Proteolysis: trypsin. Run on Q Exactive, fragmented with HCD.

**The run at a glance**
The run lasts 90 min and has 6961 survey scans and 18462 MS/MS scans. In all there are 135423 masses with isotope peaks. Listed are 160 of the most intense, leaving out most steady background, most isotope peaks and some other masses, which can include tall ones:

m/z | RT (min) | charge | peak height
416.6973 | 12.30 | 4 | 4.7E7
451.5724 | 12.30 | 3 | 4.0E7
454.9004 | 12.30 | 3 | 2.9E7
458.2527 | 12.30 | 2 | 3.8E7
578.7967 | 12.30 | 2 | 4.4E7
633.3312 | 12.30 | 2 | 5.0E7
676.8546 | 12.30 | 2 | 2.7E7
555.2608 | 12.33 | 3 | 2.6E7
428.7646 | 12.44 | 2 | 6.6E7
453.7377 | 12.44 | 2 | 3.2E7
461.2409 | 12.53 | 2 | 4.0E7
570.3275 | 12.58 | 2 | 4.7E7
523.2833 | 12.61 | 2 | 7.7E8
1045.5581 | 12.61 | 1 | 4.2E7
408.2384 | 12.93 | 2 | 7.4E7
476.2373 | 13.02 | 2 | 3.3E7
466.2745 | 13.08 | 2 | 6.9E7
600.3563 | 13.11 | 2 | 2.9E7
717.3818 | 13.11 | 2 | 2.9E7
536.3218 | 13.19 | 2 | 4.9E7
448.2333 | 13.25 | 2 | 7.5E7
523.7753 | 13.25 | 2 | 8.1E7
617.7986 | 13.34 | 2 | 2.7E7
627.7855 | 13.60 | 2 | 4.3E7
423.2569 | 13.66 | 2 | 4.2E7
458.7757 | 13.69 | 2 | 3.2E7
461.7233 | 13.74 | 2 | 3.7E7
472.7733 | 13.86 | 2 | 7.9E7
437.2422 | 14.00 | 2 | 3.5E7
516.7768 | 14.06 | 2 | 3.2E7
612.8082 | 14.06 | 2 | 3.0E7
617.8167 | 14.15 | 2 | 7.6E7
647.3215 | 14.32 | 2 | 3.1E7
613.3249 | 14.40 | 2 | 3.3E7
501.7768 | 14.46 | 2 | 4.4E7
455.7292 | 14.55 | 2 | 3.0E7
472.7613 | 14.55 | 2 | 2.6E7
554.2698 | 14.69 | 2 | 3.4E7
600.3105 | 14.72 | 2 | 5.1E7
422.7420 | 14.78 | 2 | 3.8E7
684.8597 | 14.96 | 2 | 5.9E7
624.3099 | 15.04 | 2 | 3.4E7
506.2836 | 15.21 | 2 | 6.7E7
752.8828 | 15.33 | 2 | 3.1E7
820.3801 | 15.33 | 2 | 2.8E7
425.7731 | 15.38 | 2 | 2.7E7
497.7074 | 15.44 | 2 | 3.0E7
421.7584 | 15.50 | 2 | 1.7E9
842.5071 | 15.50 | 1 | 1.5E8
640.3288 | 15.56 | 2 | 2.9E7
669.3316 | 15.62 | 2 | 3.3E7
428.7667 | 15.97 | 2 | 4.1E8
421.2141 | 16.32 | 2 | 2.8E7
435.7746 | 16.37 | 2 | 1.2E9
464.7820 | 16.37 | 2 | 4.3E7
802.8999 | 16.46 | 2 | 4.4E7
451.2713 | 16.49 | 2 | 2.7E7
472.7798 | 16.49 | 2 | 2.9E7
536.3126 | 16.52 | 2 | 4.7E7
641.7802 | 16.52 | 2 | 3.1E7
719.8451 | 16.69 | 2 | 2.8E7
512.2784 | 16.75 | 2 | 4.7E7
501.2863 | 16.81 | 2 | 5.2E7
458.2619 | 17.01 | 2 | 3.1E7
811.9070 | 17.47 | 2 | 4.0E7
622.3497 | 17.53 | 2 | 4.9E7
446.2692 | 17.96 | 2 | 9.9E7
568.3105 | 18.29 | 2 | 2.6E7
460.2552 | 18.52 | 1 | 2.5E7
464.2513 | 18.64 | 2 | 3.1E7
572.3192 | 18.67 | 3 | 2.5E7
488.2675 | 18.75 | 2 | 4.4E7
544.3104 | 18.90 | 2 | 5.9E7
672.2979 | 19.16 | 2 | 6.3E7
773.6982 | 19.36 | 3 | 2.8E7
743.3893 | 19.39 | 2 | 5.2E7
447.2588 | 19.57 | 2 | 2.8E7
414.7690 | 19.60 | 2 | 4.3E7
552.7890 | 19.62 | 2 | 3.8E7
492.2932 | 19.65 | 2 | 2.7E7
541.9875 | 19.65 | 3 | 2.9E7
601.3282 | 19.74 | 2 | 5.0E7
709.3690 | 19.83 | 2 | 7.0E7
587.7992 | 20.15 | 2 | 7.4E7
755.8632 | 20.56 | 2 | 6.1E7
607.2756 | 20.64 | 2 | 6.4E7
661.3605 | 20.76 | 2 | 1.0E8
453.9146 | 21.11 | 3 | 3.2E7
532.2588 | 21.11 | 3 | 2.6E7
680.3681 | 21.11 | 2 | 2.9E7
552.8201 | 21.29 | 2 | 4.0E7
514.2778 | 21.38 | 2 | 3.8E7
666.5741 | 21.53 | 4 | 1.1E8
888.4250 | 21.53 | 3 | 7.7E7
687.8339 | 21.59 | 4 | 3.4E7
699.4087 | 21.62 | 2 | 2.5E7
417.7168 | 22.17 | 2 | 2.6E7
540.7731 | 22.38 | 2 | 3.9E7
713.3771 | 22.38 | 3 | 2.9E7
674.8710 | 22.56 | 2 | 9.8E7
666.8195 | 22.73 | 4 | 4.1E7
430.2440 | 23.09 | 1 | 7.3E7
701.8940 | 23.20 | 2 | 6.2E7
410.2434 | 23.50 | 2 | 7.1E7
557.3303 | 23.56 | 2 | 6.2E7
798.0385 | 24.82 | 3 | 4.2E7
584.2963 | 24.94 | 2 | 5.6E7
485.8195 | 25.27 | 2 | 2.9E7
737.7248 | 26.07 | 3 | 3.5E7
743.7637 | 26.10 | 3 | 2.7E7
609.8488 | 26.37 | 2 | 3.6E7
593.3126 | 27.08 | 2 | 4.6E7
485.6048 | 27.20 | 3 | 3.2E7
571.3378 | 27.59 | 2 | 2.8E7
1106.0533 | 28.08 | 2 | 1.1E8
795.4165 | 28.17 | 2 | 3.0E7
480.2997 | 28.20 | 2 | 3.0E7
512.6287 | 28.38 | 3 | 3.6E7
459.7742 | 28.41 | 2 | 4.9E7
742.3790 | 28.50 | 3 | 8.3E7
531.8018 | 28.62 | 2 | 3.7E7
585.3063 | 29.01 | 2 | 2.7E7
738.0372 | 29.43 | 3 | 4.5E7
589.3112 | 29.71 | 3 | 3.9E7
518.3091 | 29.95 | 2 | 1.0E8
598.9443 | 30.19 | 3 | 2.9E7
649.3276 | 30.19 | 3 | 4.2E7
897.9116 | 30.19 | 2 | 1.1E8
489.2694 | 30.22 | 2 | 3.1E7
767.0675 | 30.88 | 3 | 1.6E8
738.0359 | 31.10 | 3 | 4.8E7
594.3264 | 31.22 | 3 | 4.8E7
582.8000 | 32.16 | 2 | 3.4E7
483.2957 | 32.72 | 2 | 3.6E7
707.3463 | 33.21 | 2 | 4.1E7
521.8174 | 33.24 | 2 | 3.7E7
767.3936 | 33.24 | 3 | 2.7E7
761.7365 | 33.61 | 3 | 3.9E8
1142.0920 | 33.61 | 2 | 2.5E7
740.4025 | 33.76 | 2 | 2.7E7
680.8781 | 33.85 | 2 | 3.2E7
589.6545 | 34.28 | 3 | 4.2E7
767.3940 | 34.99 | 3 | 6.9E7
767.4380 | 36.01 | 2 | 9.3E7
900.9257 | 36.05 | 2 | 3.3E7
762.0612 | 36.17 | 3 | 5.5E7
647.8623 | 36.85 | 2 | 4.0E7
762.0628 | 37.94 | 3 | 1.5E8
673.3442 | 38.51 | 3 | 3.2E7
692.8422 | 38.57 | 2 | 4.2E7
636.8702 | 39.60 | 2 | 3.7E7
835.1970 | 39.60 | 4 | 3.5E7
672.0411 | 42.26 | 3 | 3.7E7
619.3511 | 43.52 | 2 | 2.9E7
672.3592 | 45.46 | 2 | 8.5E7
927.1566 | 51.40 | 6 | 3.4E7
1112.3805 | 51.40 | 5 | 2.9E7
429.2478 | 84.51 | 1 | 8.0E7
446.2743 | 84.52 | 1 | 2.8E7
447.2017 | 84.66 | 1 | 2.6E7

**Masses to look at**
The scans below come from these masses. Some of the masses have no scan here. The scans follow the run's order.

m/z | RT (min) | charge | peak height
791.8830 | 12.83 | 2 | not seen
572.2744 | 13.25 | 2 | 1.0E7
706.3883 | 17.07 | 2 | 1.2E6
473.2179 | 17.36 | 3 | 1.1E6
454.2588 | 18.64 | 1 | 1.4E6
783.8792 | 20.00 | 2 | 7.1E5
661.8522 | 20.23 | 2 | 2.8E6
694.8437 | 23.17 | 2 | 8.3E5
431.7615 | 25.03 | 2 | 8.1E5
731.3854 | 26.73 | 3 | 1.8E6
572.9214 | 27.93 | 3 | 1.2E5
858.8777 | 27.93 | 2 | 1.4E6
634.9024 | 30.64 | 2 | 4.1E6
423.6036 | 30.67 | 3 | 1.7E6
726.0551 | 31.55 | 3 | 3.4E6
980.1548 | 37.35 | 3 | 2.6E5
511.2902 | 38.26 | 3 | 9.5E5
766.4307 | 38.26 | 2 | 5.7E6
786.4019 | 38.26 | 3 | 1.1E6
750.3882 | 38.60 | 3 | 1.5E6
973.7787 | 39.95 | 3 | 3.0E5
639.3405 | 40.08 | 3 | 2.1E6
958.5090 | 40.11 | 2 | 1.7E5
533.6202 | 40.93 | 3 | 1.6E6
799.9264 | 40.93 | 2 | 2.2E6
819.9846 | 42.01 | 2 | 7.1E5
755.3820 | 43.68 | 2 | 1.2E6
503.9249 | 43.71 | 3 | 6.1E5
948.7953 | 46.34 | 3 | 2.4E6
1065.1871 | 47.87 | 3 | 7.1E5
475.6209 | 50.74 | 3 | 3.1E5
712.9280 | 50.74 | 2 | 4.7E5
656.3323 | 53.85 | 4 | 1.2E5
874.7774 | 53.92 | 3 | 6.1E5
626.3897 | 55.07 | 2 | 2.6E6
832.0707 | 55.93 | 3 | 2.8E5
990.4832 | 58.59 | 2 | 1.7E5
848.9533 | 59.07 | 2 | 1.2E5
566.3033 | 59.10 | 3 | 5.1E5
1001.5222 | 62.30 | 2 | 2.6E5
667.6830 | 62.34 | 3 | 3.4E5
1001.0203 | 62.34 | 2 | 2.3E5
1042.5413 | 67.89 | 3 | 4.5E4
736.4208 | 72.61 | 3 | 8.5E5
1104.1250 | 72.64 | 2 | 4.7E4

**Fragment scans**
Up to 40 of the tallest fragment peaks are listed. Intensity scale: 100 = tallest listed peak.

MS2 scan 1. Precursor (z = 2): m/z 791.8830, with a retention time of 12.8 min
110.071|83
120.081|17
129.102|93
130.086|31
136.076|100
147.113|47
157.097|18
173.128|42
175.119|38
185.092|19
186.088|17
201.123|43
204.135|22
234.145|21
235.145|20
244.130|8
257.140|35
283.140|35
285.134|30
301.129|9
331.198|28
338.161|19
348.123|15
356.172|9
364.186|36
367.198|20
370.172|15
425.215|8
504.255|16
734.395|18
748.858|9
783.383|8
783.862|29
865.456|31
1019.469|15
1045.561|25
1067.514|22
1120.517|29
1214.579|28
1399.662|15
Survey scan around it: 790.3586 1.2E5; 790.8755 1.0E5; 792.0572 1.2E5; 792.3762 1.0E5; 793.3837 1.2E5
Interpretation: SLYVTSGHYAHYGK - 0.90
Assignments:
ion	m/z
y1	147.11
y2	204.14
y3	367.20
y4	504.26
y9	1019.47
y10	1120.52
b2	201.12
b3	364.19
y1-H2O	129.10
y1-NH3	130.09
a2	173.13
HY internal	301.13
Imm-H	110.07
Imm-Y	136.08

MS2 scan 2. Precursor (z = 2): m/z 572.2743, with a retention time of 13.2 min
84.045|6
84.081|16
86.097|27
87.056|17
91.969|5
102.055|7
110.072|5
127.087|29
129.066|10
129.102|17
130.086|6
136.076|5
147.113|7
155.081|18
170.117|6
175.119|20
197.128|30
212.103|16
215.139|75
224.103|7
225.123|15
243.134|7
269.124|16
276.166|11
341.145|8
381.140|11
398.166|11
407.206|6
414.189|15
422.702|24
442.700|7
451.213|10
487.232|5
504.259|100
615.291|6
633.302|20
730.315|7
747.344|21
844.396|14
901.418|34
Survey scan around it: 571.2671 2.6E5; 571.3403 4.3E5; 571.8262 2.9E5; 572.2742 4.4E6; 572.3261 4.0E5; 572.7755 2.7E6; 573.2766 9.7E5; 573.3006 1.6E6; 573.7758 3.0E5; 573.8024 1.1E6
Interpretation: EIGPNEPMTR - 0.90
Assignments:
ion	m/z
y1	175.12
y2	276.17
y3	407.21
y4	504.26
y5	633.30
y6	747.34
y7	844.40
y7++	422.70
y8	901.42
y8++	451.21
b2	243.13
y4-NH3	487.23
y5-H2O	615.29
y6-NH3	730.32
y7-NH3++	414.19
y8-NH3++	442.70
b2-H2O	225.12
a1	102.06
a2	215.14
GP-CO internal	127.09
GP internal	155.08
PN internal	212.10
GPN internal	269.12
PNE internal	341.15
GPNE internal	398.17
Imm-E-H2O	84.05
Imm-L/I	86.10
Imm-N	87.06

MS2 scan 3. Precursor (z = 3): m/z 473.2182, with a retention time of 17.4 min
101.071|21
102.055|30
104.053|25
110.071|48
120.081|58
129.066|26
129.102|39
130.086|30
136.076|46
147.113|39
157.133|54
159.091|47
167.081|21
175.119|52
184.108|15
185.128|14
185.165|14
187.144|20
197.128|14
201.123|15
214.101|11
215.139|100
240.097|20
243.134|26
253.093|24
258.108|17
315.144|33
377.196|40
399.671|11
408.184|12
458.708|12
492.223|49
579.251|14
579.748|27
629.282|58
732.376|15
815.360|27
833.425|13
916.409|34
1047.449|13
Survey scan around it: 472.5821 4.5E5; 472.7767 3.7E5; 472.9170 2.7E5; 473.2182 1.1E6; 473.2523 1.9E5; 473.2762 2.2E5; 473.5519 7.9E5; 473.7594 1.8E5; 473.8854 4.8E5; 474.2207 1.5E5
Interpretation: LEQMTWHDAMR - 0.99
Assignments:
ion	m/z
y1	175.12
y3	377.20
y4	492.22
y5	629.28
y5++	315.14
y6	815.36
y6++	408.18
y7	916.41
y7++	458.71
y8	1047.45
b2	243.13
y6-NH3++	399.67
y9-H2O++	579.25
y9-NH3++	579.75
a2	215.14
EQ-H2O internal	240.10
HD internal	253.09
EQ internal	258.11
Imm-Q	101.07
Imm-E	102.06
Imm-M	104.05
Imm-H	110.07
Imm-W	159.09

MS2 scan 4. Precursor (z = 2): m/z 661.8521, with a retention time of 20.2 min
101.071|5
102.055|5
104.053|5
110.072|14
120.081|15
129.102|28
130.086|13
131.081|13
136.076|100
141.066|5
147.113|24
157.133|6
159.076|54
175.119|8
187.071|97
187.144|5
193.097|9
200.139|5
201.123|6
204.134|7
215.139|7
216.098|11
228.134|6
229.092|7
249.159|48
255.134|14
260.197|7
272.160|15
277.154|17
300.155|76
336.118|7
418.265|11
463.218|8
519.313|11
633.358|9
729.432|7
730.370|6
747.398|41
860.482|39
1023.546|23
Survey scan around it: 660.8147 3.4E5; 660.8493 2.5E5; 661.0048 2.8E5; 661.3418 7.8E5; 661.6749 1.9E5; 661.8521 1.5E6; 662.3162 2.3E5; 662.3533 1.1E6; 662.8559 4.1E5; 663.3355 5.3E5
Interpretation: SAGYDVGLAGNIGK isolated at M+1 - 0.60
Assignments:
ion	m/z
y1	147.11
y2	204.13
b2	159.08
b3	216.10
y1-H2O	129.10
y1-NH3	130.09
b2-H2O	141.07
a2	131.08
GYD internal	336.12
Imm-Y	136.08

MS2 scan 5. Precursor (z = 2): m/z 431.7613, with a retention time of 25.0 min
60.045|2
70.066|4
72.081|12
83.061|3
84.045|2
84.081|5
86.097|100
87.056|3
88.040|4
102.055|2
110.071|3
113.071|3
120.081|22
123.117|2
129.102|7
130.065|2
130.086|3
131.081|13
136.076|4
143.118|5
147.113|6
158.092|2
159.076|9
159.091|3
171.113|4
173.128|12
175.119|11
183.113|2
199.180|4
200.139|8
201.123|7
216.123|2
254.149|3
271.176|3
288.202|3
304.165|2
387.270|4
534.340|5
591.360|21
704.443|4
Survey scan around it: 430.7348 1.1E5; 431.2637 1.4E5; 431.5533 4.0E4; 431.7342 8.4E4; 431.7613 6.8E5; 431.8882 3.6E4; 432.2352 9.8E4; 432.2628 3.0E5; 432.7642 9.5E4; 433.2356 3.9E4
Interpretation: ASLGFVLR - 0.99
Assignments:
ion	m/z
y1	175.12
y2	288.20
y3	387.27
y4	534.34
y5	591.36
y6	704.44
b2	159.08
y1-NH3	158.09
y2-NH3	271.18
b3-H2O	254.15
a2	131.08
LG-CO internal	143.12
LG internal	171.11
SL-CO internal	173.13
SL-H2O internal	183.11
SL internal	201.12
GFV internal	304.17
Imm-S	60.05
Imm-V	72.08
Imm-L/I	86.10
Imm-F	120.08

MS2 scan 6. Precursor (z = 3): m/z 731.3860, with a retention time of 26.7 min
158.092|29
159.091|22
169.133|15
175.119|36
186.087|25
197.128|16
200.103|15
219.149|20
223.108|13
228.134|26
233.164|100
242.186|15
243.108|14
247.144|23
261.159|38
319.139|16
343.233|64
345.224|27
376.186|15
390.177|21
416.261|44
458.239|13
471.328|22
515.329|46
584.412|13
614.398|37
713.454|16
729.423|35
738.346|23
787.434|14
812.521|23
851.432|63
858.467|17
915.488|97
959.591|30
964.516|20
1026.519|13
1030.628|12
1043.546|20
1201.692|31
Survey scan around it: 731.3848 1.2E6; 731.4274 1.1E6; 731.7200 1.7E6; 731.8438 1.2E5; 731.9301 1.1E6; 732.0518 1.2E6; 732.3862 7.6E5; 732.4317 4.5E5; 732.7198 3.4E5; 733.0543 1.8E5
Interpretation: unidentified

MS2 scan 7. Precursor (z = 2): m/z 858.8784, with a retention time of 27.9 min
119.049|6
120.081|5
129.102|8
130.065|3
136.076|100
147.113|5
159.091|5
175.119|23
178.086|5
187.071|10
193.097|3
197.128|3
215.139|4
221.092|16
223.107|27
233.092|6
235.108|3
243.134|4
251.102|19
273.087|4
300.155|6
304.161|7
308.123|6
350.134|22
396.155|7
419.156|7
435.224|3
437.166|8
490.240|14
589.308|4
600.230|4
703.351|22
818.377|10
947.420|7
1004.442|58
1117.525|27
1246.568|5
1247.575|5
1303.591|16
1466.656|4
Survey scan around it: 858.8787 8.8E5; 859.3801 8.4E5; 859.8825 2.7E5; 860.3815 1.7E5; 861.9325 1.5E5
Interpretation: YSYGEIGEDNVWER - 0.99
Assignments:
ion	m/z
y1	175.12
y2	304.16
y3	490.24
y4	589.31
y5	703.35
y6	818.38
y7	947.42
y8	1004.44
y9	1117.53
y10	1246.57
y11	1303.59
y12	1466.66
b2	251.10
b5	600.23
b2-H2O	233.09
b3-H2O	396.16
a2	223.11
GE internal	187.07
YG-CO internal	193.10
EI-CO internal	215.14
YG internal	221.09
EI internal	243.13
GEI internal	300.16
SYG internal	308.12
YGE internal	350.13
SYGE internal	437.17
Imm-Y	136.08
Imm-W	159.09
y10 iso1	1247.58

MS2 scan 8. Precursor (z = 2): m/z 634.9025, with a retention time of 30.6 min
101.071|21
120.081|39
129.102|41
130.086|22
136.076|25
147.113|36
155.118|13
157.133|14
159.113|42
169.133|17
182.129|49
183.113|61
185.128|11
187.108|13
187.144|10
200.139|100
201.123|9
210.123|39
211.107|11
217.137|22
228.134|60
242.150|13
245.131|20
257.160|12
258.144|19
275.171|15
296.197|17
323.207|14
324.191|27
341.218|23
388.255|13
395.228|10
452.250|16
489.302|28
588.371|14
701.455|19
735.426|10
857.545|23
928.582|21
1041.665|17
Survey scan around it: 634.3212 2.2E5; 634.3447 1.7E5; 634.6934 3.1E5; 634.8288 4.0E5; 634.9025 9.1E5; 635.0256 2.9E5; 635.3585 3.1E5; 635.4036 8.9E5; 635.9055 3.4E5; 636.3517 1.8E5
Interpretation: QVIAGVLVTLQK - 0.99
Assignments:
ion	m/z
y1	147.11
y2	275.17
y3	388.26
y4	489.30
y5	588.37
y6	701.46
y8	857.55
y9	928.58
y10	1041.67
b2	228.13
b3	341.22
y1-H2O	129.10
y1-NH3	130.09
y2-H2O	257.16
y2-NH3	258.14
b2-H2O	210.12
b2-NH3	211.11
b3-H2O	323.21
b3-NH3	324.19
b4-NH3	395.23
b5-NH3	452.25
a1	101.07
a2	200.14
IA-CO internal	157.13
VT-H2O internal	183.11
IA internal	185.13
VT internal	201.12
LQ internal	242.15

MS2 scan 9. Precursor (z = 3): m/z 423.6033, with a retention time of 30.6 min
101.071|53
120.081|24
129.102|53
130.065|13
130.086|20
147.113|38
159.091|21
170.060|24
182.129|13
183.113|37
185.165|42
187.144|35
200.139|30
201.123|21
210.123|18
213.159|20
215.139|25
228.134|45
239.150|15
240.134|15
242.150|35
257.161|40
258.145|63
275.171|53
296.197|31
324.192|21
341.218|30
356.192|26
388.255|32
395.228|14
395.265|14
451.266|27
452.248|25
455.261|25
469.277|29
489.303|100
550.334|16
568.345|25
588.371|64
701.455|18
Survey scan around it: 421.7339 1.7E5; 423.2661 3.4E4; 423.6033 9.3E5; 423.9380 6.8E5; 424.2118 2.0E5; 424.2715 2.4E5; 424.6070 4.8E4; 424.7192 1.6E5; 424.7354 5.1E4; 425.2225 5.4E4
The same neutral mass as scan 8, in a different charge state and at about the same time. Shared peaks include that scan's b2, b3, y1, y2, y3, y4, y5 and y6.
Interpretation: QVIAGVLVTLQK - 0.99
Assignments:
ion	m/z
y1	147.11
y2	275.17
y3	388.26
y4	489.30
y5	588.37
y6	701.46
b2	228.13
b3	341.22
b5	469.28
b6	568.35
y1-H2O	129.10
y1-NH3	130.09
y2-H2O	257.16
y2-NH3	258.15
b2-H2O	210.12
b3-NH3	324.19
b4-NH3	395.23
b5-H2O	451.27
b5-NH3	452.25
b6-H2O	550.33
a1	101.07
a2	200.14
VT-H2O internal	183.11
VI-CO internal	185.17
TL-CO internal	187.14
VT internal	201.12
VI internal	213.16
TL internal	215.14
LQ internal	242.15

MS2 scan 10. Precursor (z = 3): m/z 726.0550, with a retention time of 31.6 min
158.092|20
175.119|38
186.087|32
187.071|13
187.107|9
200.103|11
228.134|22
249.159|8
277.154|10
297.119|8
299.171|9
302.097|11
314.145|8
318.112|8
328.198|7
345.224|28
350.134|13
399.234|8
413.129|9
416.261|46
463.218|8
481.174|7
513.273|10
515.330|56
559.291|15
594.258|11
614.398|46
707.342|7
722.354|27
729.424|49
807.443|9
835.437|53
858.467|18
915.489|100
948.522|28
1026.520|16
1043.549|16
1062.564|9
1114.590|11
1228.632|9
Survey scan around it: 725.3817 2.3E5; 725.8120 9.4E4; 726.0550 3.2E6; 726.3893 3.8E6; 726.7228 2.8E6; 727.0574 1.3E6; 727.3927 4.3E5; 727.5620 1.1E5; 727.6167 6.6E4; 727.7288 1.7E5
Interpretation: not identified

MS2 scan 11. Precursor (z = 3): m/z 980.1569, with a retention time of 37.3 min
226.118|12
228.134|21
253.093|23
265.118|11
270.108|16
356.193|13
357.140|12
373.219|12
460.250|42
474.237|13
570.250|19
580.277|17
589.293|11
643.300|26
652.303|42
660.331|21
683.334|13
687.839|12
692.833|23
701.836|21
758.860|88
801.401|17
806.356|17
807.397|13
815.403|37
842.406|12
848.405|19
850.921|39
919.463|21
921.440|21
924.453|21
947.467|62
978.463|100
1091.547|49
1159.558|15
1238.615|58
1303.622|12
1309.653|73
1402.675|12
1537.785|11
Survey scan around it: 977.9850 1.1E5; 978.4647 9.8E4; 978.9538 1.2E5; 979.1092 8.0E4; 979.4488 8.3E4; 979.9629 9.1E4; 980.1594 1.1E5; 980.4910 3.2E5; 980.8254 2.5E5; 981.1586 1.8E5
Interpretation: unidentified

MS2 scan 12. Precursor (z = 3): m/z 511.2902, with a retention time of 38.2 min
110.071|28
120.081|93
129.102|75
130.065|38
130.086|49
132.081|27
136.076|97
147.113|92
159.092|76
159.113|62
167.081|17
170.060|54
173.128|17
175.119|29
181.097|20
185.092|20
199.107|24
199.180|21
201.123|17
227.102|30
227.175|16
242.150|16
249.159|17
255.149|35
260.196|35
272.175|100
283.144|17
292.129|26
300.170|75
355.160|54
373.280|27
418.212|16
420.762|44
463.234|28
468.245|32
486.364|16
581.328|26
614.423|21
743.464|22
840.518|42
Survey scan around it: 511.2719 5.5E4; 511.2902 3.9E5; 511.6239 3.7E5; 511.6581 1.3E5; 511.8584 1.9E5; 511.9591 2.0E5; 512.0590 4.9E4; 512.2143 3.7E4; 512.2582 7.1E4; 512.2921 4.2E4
Interpretation: WLYQTPEQILIK - 0.99
Assignments:
ion	m/z
y1	147.11
y2	260.20
y3	373.28
y4	486.36
y5	614.42
y6	743.46
y7	840.52
y7++	420.76
b2	300.17
b3	463.23
y1-H2O	129.10
y1-NH3	130.09
a2	272.18
TP-H2O internal	181.10
TP internal	199.11
IL-CO internal	199.18
PE internal	227.10
IL internal	227.18
QI internal	242.15
YQ internal	292.13
PEQ internal	355.16
PEQI internal	468.25
PEQIL internal	581.33
Imm-Y	136.08
Imm-W	159.09

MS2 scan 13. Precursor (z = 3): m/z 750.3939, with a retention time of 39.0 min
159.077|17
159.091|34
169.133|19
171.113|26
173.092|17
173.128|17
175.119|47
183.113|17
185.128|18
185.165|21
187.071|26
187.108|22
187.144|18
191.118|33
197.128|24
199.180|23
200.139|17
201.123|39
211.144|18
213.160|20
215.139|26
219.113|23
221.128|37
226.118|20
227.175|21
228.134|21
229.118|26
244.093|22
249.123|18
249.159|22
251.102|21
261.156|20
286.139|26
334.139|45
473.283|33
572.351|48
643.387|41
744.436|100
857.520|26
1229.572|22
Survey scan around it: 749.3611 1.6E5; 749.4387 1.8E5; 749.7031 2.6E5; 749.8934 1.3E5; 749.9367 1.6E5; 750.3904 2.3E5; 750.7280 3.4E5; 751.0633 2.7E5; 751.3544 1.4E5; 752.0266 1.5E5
Interpretation: KTTYESYLGADYITAVANLR - 0.90
Assignments:
ion	m/z
y1	175.12
y4	473.28
y5	572.35
y6	643.39
y7	744.44
y8	857.52
b11	1229.57
GAD internal	244.09

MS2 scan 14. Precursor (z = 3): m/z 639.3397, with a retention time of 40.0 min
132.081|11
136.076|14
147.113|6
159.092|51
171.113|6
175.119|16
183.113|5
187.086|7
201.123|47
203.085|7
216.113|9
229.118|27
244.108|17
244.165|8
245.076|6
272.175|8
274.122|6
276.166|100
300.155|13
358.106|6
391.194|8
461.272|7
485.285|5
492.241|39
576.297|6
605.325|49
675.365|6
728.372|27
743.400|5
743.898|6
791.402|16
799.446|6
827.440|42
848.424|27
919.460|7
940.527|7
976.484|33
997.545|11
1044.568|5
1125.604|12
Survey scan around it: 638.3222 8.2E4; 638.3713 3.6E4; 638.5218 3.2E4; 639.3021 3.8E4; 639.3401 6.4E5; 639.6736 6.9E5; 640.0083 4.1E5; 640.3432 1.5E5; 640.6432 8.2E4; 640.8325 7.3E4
Interpretation: DLAMAAEGIQQIVDGKEK - 0.90
Assignments:
ion	m/z
y1	147.11
y4	461.27
y5	576.30
y6	675.37
y9	1044.57
y14++	743.40
b2	229.12
b3	300.16
a2	201.12
y14++ iso1	743.90

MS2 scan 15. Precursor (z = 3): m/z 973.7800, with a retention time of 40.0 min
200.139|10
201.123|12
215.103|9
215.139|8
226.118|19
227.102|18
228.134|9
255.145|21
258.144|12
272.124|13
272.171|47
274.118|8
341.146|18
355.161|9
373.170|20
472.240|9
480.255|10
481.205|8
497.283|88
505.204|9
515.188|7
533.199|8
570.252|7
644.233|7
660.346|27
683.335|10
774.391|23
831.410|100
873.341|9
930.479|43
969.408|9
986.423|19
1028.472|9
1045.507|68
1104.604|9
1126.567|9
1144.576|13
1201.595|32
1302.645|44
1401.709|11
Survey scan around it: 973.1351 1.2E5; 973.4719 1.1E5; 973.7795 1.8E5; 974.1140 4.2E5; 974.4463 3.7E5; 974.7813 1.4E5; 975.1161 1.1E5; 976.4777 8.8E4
Interpretation: GMDPENGTAIGSDSWVTGVDVGNYPQPR - 0.99
Assignments:
ion	m/z
y2	272.17
y4	497.28
y5	660.35
y6	774.39
y7	831.41
y8	930.48
y9	1045.51
y10	1144.58
y11	1201.60
y12	1302.65
y13	1401.71
b6	644.23
b9	873.34
b10	986.42
y2-NH3	255.15
y4-NH3	480.26
y9-NH3	1028.47
y10-H2O	1126.57
VT internal	201.12
VD internal	215.10
PQ internal	226.12
PE internal	227.10
IGS internal	258.14
GVD internal	272.12
SW internal	274.12
PEN internal	341.15
IGSD internal	373.17
PENGTA internal	570.25

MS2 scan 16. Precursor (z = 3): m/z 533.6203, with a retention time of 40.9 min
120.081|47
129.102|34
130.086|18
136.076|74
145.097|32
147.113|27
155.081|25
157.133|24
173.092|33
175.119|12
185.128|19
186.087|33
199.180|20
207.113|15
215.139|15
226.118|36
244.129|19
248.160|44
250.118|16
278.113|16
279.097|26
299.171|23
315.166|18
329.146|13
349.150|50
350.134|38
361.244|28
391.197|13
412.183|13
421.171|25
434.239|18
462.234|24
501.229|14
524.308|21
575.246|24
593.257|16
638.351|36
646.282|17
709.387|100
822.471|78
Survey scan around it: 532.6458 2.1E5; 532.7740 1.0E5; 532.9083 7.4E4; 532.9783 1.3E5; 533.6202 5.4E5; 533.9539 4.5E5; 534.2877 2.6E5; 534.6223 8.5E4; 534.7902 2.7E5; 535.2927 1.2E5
Interpretation: ATAAYDAIIANYLTK - 0.99
Assignments:
ion	m/z
y1	147.11
y2	248.16
y3	361.24
y4	524.31
y5	638.35
y6	709.39
y7	822.47
b2	173.09
b3	244.13
b4	315.17
b6	593.26
y1-H2O	129.10
y1-NH3	130.09
b2-H2O	155.08
b3-H2O	226.12
b6-H2O	575.25
b7-H2O	646.28
a2	145.10
AI-CO internal	157.13
AI internal	185.13
AN internal	186.09
LT internal	215.14
NY-CO internal	250.12
NY internal	278.11
YD internal	279.10
IAN internal	299.17
ANY internal	349.15
AYD internal	350.13
NYL internal	391.20
AAYD internal	421.17
IANY internal	462.23
Imm-Y	136.08

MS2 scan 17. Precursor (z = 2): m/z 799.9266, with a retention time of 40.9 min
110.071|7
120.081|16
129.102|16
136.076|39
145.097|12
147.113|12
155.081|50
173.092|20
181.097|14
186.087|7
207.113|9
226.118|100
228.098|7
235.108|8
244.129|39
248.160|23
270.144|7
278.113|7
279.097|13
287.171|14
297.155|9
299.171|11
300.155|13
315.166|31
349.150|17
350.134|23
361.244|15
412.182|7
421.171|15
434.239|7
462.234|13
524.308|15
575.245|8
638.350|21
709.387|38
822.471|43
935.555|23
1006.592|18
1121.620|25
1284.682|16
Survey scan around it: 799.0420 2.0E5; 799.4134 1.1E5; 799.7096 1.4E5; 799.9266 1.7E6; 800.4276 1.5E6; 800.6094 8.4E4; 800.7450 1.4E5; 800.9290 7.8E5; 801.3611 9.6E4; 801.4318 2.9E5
Same neutral mass as scan 16, at another charge and at about the same time. Shared peaks include that scan's b4, y1, y2, y3, y4, y5, y6 and y7.
Interpretation: ATAAYDAIIANYLTK - 0.99
Assignments:
ion	m/z
y1	147.11
y2	248.16
y3	361.24
y4	524.31
y5	638.35
y6	709.39
y7	822.47
y8	935.56
y9	1006.59
y10	1121.62
y11	1284.68
b2	173.09
b3	244.13
b4	315.17
y1-H2O	129.10
b2-H2O	155.08
b3-H2O	226.12
b4-H2O	297.16
b6-H2O	575.25
a2	145.10
a4	287.17
AN internal	186.09
AY-CO internal	207.11
AY internal	235.11
NY internal	278.11
YD internal	279.10
IAN internal	299.17
DAI internal	300.16
ANY internal	349.15
AYD internal	350.13
AAYD internal	421.17
IANY internal	462.23
Imm-Y	136.08

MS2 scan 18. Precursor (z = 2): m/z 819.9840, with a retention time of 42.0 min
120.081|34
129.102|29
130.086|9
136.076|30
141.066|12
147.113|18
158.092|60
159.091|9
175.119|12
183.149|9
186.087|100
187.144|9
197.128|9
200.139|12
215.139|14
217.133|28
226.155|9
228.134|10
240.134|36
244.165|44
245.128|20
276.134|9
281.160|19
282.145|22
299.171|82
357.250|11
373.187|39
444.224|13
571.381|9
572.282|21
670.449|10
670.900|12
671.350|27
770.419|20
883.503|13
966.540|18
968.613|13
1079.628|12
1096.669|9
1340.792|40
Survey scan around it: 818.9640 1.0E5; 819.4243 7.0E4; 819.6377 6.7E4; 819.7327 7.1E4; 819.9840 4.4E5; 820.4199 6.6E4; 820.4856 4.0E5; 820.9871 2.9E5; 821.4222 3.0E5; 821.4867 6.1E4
Interpretation: NAIPFQAQVVLTLPK - 0.99
Assignments:
ion	m/z
y1	147.11
y2	244.17
y3	357.25
y5	571.38
y6	670.45
y9	968.61
y10	1096.67
y12	1340.79
y12++	670.90
b2	186.09
b3	299.17
b6	671.35
y1-H2O	129.10
y1-NH3	130.09
y2-H2O	226.16
b3-H2O	281.16
b3-NH3	282.15
a2	158.09
LT-CO internal	187.14
LT-H2O internal	197.13
QV-CO internal	200.14
LT internal	215.14
PF-CO internal	217.13
QV internal	228.13
PF internal	245.13
FQ internal	276.13
PFQ internal	373.19
PFQA internal	444.22
PFQAQ internal	572.28
Imm-F	120.08

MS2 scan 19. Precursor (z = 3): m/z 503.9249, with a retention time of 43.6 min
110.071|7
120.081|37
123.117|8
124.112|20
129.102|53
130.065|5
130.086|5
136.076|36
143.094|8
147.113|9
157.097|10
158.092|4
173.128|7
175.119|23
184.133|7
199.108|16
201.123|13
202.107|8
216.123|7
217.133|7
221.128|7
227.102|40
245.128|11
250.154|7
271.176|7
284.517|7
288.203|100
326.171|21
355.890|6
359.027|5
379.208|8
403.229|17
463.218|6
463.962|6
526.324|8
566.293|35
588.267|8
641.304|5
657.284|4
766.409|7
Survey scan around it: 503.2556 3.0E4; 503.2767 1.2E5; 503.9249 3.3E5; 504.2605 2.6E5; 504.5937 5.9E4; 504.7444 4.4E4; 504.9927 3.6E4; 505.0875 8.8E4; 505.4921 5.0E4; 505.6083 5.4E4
Interpretation: GVPEVFDSIYDIR - 0.99
Assignments:
ion	m/z
y1	175.12
y2	288.20
y3	403.23
y4	566.29
y6	766.41
b2	157.10
y1-NH3	158.09
y2-NH3	271.18
a2	129.10
SI-CO internal	173.13
PE-CO internal	199.11
SI internal	201.12
PE internal	227.10
VPE internal	326.17
FDSI internal	463.22
PEVFD internal	588.27
Imm-F	120.08
Imm-Y	136.08

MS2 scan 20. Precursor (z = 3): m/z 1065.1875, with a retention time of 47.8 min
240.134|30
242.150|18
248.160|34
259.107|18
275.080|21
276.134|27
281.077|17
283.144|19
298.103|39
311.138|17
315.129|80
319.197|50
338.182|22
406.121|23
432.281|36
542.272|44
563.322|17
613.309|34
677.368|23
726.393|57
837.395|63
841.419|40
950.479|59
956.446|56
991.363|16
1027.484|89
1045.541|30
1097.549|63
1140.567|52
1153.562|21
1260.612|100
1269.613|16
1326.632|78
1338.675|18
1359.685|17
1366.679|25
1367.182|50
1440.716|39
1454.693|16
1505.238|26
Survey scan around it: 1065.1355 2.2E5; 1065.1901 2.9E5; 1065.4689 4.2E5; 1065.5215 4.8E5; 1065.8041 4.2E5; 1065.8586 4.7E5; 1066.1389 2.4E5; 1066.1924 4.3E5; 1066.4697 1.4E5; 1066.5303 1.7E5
Interpretation: GQEFGGSLIRPEATGYGNVYFLC(+57.02)NMLATK - 0.90
Assignments:
ion	m/z
y2	248.16
y3	319.20
y4	432.28
y5	563.32
y6	677.37
y7	837.40
y8	950.48
y9	1097.55
y10	1260.61
y11	1359.69
y25++	1366.68
b3	315.13
b10	1045.54
b3-NH3	298.10
C(+57.02)N internal	275.08
YF-CO internal	283.14
YF internal	311.14
C(+57.02)NM internal	406.12
y25++ iso1	1367.18
Likely interfering peptide: GSLQPGHMYEM(+15.99)ESEFQGELADDLAGFYR (3+), giving y2 338.18, y4 542.27, y5 613.31, y6 726.39, y7 841.42, y8 956.45, y9 1027.48, y10 1140.57, y11 1269.61, y12 1326.63, y13 1454.69

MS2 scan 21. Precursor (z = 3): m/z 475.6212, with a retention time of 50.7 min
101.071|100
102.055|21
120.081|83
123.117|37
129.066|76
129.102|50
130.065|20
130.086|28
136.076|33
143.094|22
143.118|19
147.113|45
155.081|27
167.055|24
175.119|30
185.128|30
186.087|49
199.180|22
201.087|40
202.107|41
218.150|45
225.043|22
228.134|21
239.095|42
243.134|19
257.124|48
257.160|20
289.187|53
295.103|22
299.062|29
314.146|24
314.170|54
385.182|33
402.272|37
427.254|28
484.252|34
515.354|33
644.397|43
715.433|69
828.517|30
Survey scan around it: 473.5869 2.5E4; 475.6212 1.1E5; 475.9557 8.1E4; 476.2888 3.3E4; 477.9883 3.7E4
Interpretation: GAAGGAVLLAELLAAK - 0.99
Assignments:
ion	m/z
y1	147.11
y2	218.15
y3	289.19
y4	402.27
y5	515.35
y6	644.40
y7	715.43
y8	828.52
b2	129.07
b4	257.12
b5	314.15
b6	385.18
b7	484.25
y1-H2O	129.10
y1-NH3	130.09
a2	101.07
LA internal	185.13
AGG internal	186.09
AE internal	201.09
GAV internal	228.13
EL internal	243.13
LAE internal	314.17
LLAE internal	427.25
Imm-E	102.06

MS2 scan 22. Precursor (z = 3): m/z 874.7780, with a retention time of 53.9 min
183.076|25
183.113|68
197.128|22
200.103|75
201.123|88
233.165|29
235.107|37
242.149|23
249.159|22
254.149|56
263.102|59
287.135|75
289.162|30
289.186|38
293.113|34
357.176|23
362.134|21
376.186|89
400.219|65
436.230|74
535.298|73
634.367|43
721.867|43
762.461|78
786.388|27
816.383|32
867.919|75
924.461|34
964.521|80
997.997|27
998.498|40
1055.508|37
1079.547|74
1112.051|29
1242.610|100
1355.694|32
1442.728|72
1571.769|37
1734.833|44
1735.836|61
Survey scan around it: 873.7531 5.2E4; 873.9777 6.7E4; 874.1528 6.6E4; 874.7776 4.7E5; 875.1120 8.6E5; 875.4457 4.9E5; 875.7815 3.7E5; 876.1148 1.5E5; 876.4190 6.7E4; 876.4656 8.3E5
Interpretation: ISAQLDFIYESLYDSDKVVFNR - 0.99
Assignments:
ion	m/z
y2	289.16
y3	436.23
y4	535.30
y5	634.37
y6	762.46
y8	964.52
y9	1079.55
y10	1242.61
y11	1355.69
y12	1442.73
y12++	721.87
y13	1571.77
y13++	786.39
y14	1734.83
y14++	867.92
y15++	924.46
y16++	998.00
y17++	1055.51
y18++	1112.05
b2	201.12
b4	400.22
b2-H2O	183.11
b3-H2O	254.15
AQ internal	200.10
DF-CO internal	235.11
QL internal	242.15
DF internal	263.10
SAQ internal	287.14
YE internal	293.11
QLD internal	357.18
LDF internal	376.19
y16++ iso1	998.50
y14 iso1	1735.84

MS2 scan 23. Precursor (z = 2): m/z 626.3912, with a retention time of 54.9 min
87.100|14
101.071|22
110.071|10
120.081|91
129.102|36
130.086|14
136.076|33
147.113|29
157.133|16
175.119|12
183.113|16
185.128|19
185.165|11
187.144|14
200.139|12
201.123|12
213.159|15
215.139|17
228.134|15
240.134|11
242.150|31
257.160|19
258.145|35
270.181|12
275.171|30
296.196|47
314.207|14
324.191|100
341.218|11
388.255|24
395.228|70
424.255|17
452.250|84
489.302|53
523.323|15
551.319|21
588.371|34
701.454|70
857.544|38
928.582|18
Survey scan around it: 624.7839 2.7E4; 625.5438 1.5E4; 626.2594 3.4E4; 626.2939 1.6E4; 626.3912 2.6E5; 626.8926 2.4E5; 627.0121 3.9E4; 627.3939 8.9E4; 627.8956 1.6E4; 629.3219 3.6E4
Compared with scan 9, this peptide measures about 17.02 Da lighter. The peaks in common include that scan's y1, y2, y3, y4, y5 and y6. Shifted by that mass: scan 9's b3 to 324.19, b5 to 452.25, b6 to 551.32.
Interpretation: (-17.03)-QVIAGVLVTLQK - 0.99
Assignments:
ion	m/z
y1	147.11
y2	275.17
y3	388.26
y4	489.30
y5	588.37
y6	701.45
y8	857.54
y9	928.58
b3	324.19
b4	395.23
b5	452.25
b6	551.32
y1-H2O	129.10
y1-NH3	130.09
y2-H2O	257.16
y2-NH3	258.15
a2	183.11
a3	296.20
a5	424.26
a6	523.32
IA-CO internal	157.13
IA internal	185.13
VI-CO internal	185.17
TL-CO internal	187.14
VT internal	201.12
VI internal	213.16
TL internal	215.14
AGV internal	228.13
LQ internal	242.15
GVL internal	270.18
LVT internal	314.21
VIAG internal	341.22
Imm-Q	101.07

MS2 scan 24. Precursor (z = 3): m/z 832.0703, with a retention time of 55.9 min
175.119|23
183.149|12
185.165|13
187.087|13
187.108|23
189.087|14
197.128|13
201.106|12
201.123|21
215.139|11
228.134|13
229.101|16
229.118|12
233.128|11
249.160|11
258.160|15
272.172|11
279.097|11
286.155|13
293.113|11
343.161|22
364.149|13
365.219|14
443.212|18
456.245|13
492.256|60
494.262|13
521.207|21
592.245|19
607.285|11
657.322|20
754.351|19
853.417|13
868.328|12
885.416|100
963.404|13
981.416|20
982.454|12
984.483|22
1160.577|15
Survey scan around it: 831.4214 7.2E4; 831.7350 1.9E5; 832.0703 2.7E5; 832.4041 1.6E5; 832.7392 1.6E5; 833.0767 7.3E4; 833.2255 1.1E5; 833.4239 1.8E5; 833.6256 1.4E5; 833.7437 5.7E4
Interpretation: TSDSQYDALITSNLVPMYEAFK isolated at M+1 - 0.90
Assignments:
ion	m/z
y3	365.22
y4	494.26
y5	657.32
y7	885.42
y7++	443.21
y8	984.48
b2	189.09
b8	868.33
b9	981.42
b9-H2O	963.40
YEA internal	364.15
PMYE internal	521.21
PMYEA internal	592.25

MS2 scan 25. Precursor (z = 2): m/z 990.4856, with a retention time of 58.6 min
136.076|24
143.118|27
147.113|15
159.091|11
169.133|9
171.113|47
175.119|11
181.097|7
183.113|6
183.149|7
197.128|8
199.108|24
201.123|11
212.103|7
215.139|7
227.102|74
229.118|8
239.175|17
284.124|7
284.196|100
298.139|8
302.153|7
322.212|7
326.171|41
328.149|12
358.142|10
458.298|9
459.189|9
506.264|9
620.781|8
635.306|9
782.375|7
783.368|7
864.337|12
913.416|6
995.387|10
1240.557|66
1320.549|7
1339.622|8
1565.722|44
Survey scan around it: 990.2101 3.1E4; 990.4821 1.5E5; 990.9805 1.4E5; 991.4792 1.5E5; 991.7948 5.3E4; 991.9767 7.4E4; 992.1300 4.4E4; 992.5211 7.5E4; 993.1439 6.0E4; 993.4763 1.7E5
Interpretation: GILMPEVPTEMFEEMVK - 0.99
Assignments:
ion	m/z
y1	147.11
y4	506.26
y5	635.31
y6	782.38
y7	913.42
y10	1240.56
y10++	620.78
y11	1339.62
y13	1565.72
y13++	783.37
b2	171.11
b3	284.20
a2	143.12
VP-CO internal	169.13
PT-H2O internal	181.10
VP internal	197.13
PT internal	199.11
EV-CO internal	201.12
PE internal	227.10
EV internal	229.12
PEV internal	326.17
PTE internal	328.15
MPE internal	358.14
PTEM internal	459.19

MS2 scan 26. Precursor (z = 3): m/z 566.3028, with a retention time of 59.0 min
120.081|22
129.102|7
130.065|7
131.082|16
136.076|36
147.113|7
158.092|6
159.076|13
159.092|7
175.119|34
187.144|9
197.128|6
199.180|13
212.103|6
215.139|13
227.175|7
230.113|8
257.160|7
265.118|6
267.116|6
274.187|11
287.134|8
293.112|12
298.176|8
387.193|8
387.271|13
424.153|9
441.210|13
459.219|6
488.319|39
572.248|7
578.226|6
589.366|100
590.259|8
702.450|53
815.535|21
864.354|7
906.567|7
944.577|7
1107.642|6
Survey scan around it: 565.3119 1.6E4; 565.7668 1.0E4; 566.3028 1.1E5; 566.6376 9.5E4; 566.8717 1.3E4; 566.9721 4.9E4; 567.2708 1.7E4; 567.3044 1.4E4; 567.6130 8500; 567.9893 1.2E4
Interpretation: SAQTAMYEILTTLVR - 0.99
Assignments:
ion	m/z
y1	175.12
y2	274.19
y3	387.27
y4	488.32
y5	589.37
y6	702.45
y7	815.54
y8	944.58
y9	1107.64
b2	159.08
b3	287.13
b5	459.22
b6	590.26
y1-NH3	158.09
y2-NH3	257.16
b5-H2O	441.21
b6-H2O	572.25
b8-H2O	864.35
a2	131.08
LT-CO internal	187.14
LT-H2O internal	197.13
IL-CO internal	199.18
QT-H2O internal	212.10
LT internal	215.14
IL internal	227.18
QT internal	230.11
YE-CO internal	265.12
YE internal	293.11
MYE internal	424.15
Imm-Y	136.08

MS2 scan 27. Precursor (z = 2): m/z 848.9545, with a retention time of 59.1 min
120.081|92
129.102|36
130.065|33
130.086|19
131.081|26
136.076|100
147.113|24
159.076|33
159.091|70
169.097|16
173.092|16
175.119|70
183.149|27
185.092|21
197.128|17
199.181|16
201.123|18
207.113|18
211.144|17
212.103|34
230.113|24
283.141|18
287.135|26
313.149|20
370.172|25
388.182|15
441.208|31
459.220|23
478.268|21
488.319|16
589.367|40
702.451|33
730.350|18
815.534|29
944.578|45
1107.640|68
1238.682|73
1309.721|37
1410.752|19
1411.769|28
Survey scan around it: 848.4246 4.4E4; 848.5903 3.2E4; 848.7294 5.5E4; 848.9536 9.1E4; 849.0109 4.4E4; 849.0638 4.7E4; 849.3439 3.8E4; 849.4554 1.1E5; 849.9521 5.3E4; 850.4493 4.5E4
Same neutral mass as scan 26, at another charge and at about the same time. The peaks in common include scan 26's b5, y1, y4, y5, y6, y7, y8 and y9.
Interpretation: SAQTAMYEILTTLVR - 0.99
Assignments:
ion	m/z
y1	175.12
y4	488.32
y5	589.37
y6	702.45
y7	815.53
y8	944.58
y9	1107.64
y10	1238.68
y11	1309.72
b2	159.08
b3	287.14
b4	388.18
b5	459.22
b4-H2O	370.17
b5-H2O	441.21
a2	131.08
TA internal	173.09
QT-H2O internal	212.10
QT internal	230.11
Imm-Y	136.08

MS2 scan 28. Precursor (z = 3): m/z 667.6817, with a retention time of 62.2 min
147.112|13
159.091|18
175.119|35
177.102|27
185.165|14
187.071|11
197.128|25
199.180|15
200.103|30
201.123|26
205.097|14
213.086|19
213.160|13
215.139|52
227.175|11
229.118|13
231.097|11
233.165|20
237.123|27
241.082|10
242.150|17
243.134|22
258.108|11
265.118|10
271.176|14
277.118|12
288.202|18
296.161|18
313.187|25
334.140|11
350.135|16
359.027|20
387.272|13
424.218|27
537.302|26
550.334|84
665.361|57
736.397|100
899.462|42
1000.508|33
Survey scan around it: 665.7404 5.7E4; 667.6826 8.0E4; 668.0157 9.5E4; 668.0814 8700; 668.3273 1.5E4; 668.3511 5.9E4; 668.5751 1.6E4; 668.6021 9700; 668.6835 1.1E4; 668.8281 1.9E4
Interpretation: ELAQLLGFETYADYVLR - 0.99
Assignments:
ion	m/z
y1	175.12
y2	288.20
y3	387.27
y4	550.33
y5	665.36
y6	736.40
y7	899.46
y8	1000.51
b2	243.13
y2-NH3	271.18
b3-H2O	296.16
b4-H2O	424.22
b5-H2O	537.30
a2	215.14
GF-CO internal	177.10
VL-CO internal	185.17
AD internal	187.07
LL-CO internal	199.18
AQ internal	200.10
GF internal	205.10
ET-H2O internal	213.09
VL internal	213.16
LL internal	227.18
ET internal	231.10
TY-CO internal	237.12
QL internal	242.15
TY internal	265.12
FE internal	277.12
LAQ internal	313.19
GFE internal	334.14
YAD internal	350.14

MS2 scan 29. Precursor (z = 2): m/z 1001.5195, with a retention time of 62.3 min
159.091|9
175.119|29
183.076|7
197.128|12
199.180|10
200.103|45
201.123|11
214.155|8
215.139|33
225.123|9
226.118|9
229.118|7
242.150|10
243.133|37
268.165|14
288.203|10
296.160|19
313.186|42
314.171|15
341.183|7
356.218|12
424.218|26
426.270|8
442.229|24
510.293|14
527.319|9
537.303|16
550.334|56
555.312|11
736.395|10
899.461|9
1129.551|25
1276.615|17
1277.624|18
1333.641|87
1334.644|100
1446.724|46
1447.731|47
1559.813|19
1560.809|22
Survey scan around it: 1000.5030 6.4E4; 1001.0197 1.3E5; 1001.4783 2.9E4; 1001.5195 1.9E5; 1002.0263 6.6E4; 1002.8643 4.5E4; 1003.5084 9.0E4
Interpretation: ELAQLLGFETYADYVLR isolated at M+1 - 0.99
Assignments:
ion	m/z
y1	175.12
y2	288.20
y4	550.33
y6	736.40
y7	899.46
y9	1129.55
y10	1276.62
y11	1333.64
y12	1446.72
y13	1559.81
b2	243.13
b3	314.17
b4	442.23
b5	555.31
b2-H2O	225.12
b3-H2O	296.16
b4-H2O	424.22
b5-H2O	537.30
a2	215.14
a5	527.32
AQ internal	200.10
QL-CO internal	214.16
QL internal	242.15
LAQ internal	313.19
LAQL internal	426.27
y10 iso1	1277.62
y11 iso1	1334.64
y12 iso1	1447.73
y13 iso1	1560.81

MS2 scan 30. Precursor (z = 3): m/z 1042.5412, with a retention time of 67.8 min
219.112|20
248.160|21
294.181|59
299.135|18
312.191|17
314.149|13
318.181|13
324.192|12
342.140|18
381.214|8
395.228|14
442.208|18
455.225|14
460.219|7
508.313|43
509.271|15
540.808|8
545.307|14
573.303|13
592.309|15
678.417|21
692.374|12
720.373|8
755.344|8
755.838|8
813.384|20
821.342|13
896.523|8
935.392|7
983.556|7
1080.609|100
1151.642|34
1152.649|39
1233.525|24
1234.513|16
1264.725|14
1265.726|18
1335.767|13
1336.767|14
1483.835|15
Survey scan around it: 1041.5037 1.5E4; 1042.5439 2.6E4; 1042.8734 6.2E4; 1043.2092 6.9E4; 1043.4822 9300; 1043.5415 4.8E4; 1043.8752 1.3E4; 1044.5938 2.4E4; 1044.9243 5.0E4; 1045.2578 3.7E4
Interpretation: NASSLC(+57.02)TSNPNSPITVFAIAPSFAGIFLTK - 0.90
Assignments:
ion	m/z
y2	248.16
y4	508.31
y6	678.42
y8	896.52
y9	983.56
y10	1080.61
y10++	540.81
y11	1151.64
y12	1264.73
y13	1335.77
b8	821.34
b9	935.39
b12	1233.53
b4-H2O	342.14
b5-H2O	455.23
FA internal	219.11
PIT-H2O internal	294.18
SNP internal	299.14
PIT internal	312.19
VFA internal	318.18
PSFAG internal	460.22
PNSPI internal	509.27
PSFAGI internal	573.30
y11 iso1	1152.65
y12 iso1	1265.73
y13 iso1	1336.77

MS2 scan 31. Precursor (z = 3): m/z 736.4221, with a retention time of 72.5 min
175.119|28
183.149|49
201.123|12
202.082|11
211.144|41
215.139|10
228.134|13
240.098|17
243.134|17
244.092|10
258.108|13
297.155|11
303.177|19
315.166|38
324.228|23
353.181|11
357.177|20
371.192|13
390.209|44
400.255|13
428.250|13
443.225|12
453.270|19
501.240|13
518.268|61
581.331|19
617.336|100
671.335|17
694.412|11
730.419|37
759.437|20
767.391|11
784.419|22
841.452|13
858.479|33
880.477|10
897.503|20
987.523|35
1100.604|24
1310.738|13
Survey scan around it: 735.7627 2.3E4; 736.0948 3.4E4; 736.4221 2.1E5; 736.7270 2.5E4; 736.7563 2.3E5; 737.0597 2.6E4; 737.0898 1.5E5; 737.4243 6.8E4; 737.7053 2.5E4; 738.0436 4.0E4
Interpretation: ISNIQDLLPLLEQIVQSGAR - 0.99
Assignments:
ion	m/z
y1	175.12
y3	303.18
y4	390.21
y5	518.27
y6	617.34
y7	730.42
y8	858.48
y9	987.52
y10	1100.60
y12	1310.74
b2	201.12
b3	315.17
b4	428.25
b6	671.34
b7	784.42
b8	897.50
y5-NH3	501.24
y8-NH3	841.45
b3-H2O	297.16
b7-NH3	767.39
b8-NH3	880.48
a4	400.26
LP-CO internal	183.15
SN internal	202.08
LP internal	211.14
LE-CO internal	215.14
NI internal	228.13
EQ-H2O internal	240.10
LE internal	243.13
QD internal	244.09
EQ internal	258.11
LLP internal	324.23
LEQ-H2O internal	353.18
IQD internal	357.18
LEQ internal	371.19
SNIQ internal	443.23
PLLE internal	453.27
PLLEQ internal	581.33
PLLEQI internal	694.41

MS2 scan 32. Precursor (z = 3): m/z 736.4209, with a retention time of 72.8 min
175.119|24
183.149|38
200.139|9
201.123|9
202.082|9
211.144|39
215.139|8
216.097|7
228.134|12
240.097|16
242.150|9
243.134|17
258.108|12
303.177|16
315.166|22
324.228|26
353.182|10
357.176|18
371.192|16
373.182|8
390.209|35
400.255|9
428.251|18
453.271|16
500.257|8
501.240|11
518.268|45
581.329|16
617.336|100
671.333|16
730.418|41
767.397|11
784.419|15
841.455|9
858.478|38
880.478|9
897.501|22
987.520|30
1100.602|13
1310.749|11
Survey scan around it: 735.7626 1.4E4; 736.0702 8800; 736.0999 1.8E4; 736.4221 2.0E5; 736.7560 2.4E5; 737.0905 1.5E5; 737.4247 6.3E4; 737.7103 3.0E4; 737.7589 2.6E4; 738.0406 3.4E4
Same precursor as scan 31 and at about the same time. The peaks in common include that scan's y4, y5, y6, y7, y8, y9, y10 and y12.
Interpretation: ISNIQDLLPLLEQIVQSGAR - 0.99
Assignments:
ion	m/z
y1	175.12
y3	303.18
y4	390.21
y5	518.27
y6	617.34
y7	730.42
y8	858.48
y9	987.52
y10	1100.60
y12	1310.75
b2	201.12
b3	315.17
b4	428.25
b6	671.33
b7	784.42
b8	897.50
y4-NH3	373.18
y5-H2O	500.26
y5-NH3	501.24
y8-NH3	841.46
b7-NH3	767.40
b8-NH3	880.48
a4	400.26
LP-CO internal	183.15
NI-CO internal	200.14
SN internal	202.08
LP internal	211.14
LE-CO internal	215.14
QS internal	216.10
NI internal	228.13
EQ-H2O internal	240.10
IQ internal	242.15
LE internal	243.13
EQ internal	258.11
LLP internal	324.23
LEQ-H2O internal	353.18
IQD internal	357.18
LEQ internal	371.19
PLLE internal	453.27
PLLEQ internal	581.33

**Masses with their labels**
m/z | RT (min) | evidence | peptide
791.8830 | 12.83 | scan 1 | SLYVTSGHYAHYGK
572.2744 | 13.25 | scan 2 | EIGPNEPMTR
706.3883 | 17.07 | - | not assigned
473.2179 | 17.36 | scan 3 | LEQMTWHDAMR
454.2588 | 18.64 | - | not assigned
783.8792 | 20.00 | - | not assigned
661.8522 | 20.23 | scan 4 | SAGYDVGLAGNIGK isolated at M+1 (uncertain)
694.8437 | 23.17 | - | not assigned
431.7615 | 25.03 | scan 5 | ASLGFVLR
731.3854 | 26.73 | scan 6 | not assigned
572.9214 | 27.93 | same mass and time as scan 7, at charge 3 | YSYGEIGEDNVWER
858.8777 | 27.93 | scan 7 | YSYGEIGEDNVWER
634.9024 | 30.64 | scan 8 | QVIAGVLVTLQK
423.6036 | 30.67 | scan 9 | QVIAGVLVTLQK
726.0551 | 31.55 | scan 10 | not assigned
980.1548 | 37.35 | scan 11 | not assigned
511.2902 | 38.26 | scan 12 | WLYQTPEQILIK
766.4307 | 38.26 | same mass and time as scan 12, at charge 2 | WLYQTPEQILIK
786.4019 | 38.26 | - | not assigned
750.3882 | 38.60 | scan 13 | KTTYESYLGADYITAVANLR
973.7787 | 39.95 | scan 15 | GMDPENGTAIGSDSWVTGVDVGNYPQPR
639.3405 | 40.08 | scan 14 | DLAMAAEGIQQIVDGKEK
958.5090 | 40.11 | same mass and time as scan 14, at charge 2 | DLAMAAEGIQQIVDGKEK
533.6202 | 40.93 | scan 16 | ATAAYDAIIANYLTK
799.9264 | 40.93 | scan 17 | ATAAYDAIIANYLTK
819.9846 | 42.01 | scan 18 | NAIPFQAQVVLTLPK
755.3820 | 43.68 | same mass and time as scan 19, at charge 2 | GVPEVFDSIYDIR
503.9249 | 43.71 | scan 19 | GVPEVFDSIYDIR
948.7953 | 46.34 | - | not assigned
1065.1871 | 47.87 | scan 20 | GQEFGGSLIRPEATGYGNVYFLC(+57.02)NMLATK
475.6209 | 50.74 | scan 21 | GAAGGAVLLAELLAAK
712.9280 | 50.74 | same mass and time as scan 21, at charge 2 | GAAGGAVLLAELLAAK
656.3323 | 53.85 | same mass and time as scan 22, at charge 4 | ISAQLDFIYESLYDSDKVVFNR
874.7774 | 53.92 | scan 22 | ISAQLDFIYESLYDSDKVVFNR
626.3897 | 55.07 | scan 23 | (-17.03)-QVIAGVLVTLQK
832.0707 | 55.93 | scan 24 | TSDSQYDALITSNLVPMYEAFK isolated at M+1
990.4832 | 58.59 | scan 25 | GILMPEVPTEMFEEMVK
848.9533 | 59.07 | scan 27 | SAQTAMYEILTTLVR
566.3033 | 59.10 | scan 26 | SAQTAMYEILTTLVR
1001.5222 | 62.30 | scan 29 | ELAQLLGFETYADYVLR isolated at M+1
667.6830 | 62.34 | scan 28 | ELAQLLGFETYADYVLR
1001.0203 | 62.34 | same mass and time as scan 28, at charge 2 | ELAQLLGFETYADYVLR
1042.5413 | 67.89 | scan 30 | NASSLC(+57.02)TSNPNSPITVFAIAPSFAGIFLTK
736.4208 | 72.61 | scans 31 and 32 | ISNIQDLLPLLEQIVQSGAR
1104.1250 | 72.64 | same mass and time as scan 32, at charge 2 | ISNIQDLLPLLEQIVQSGAR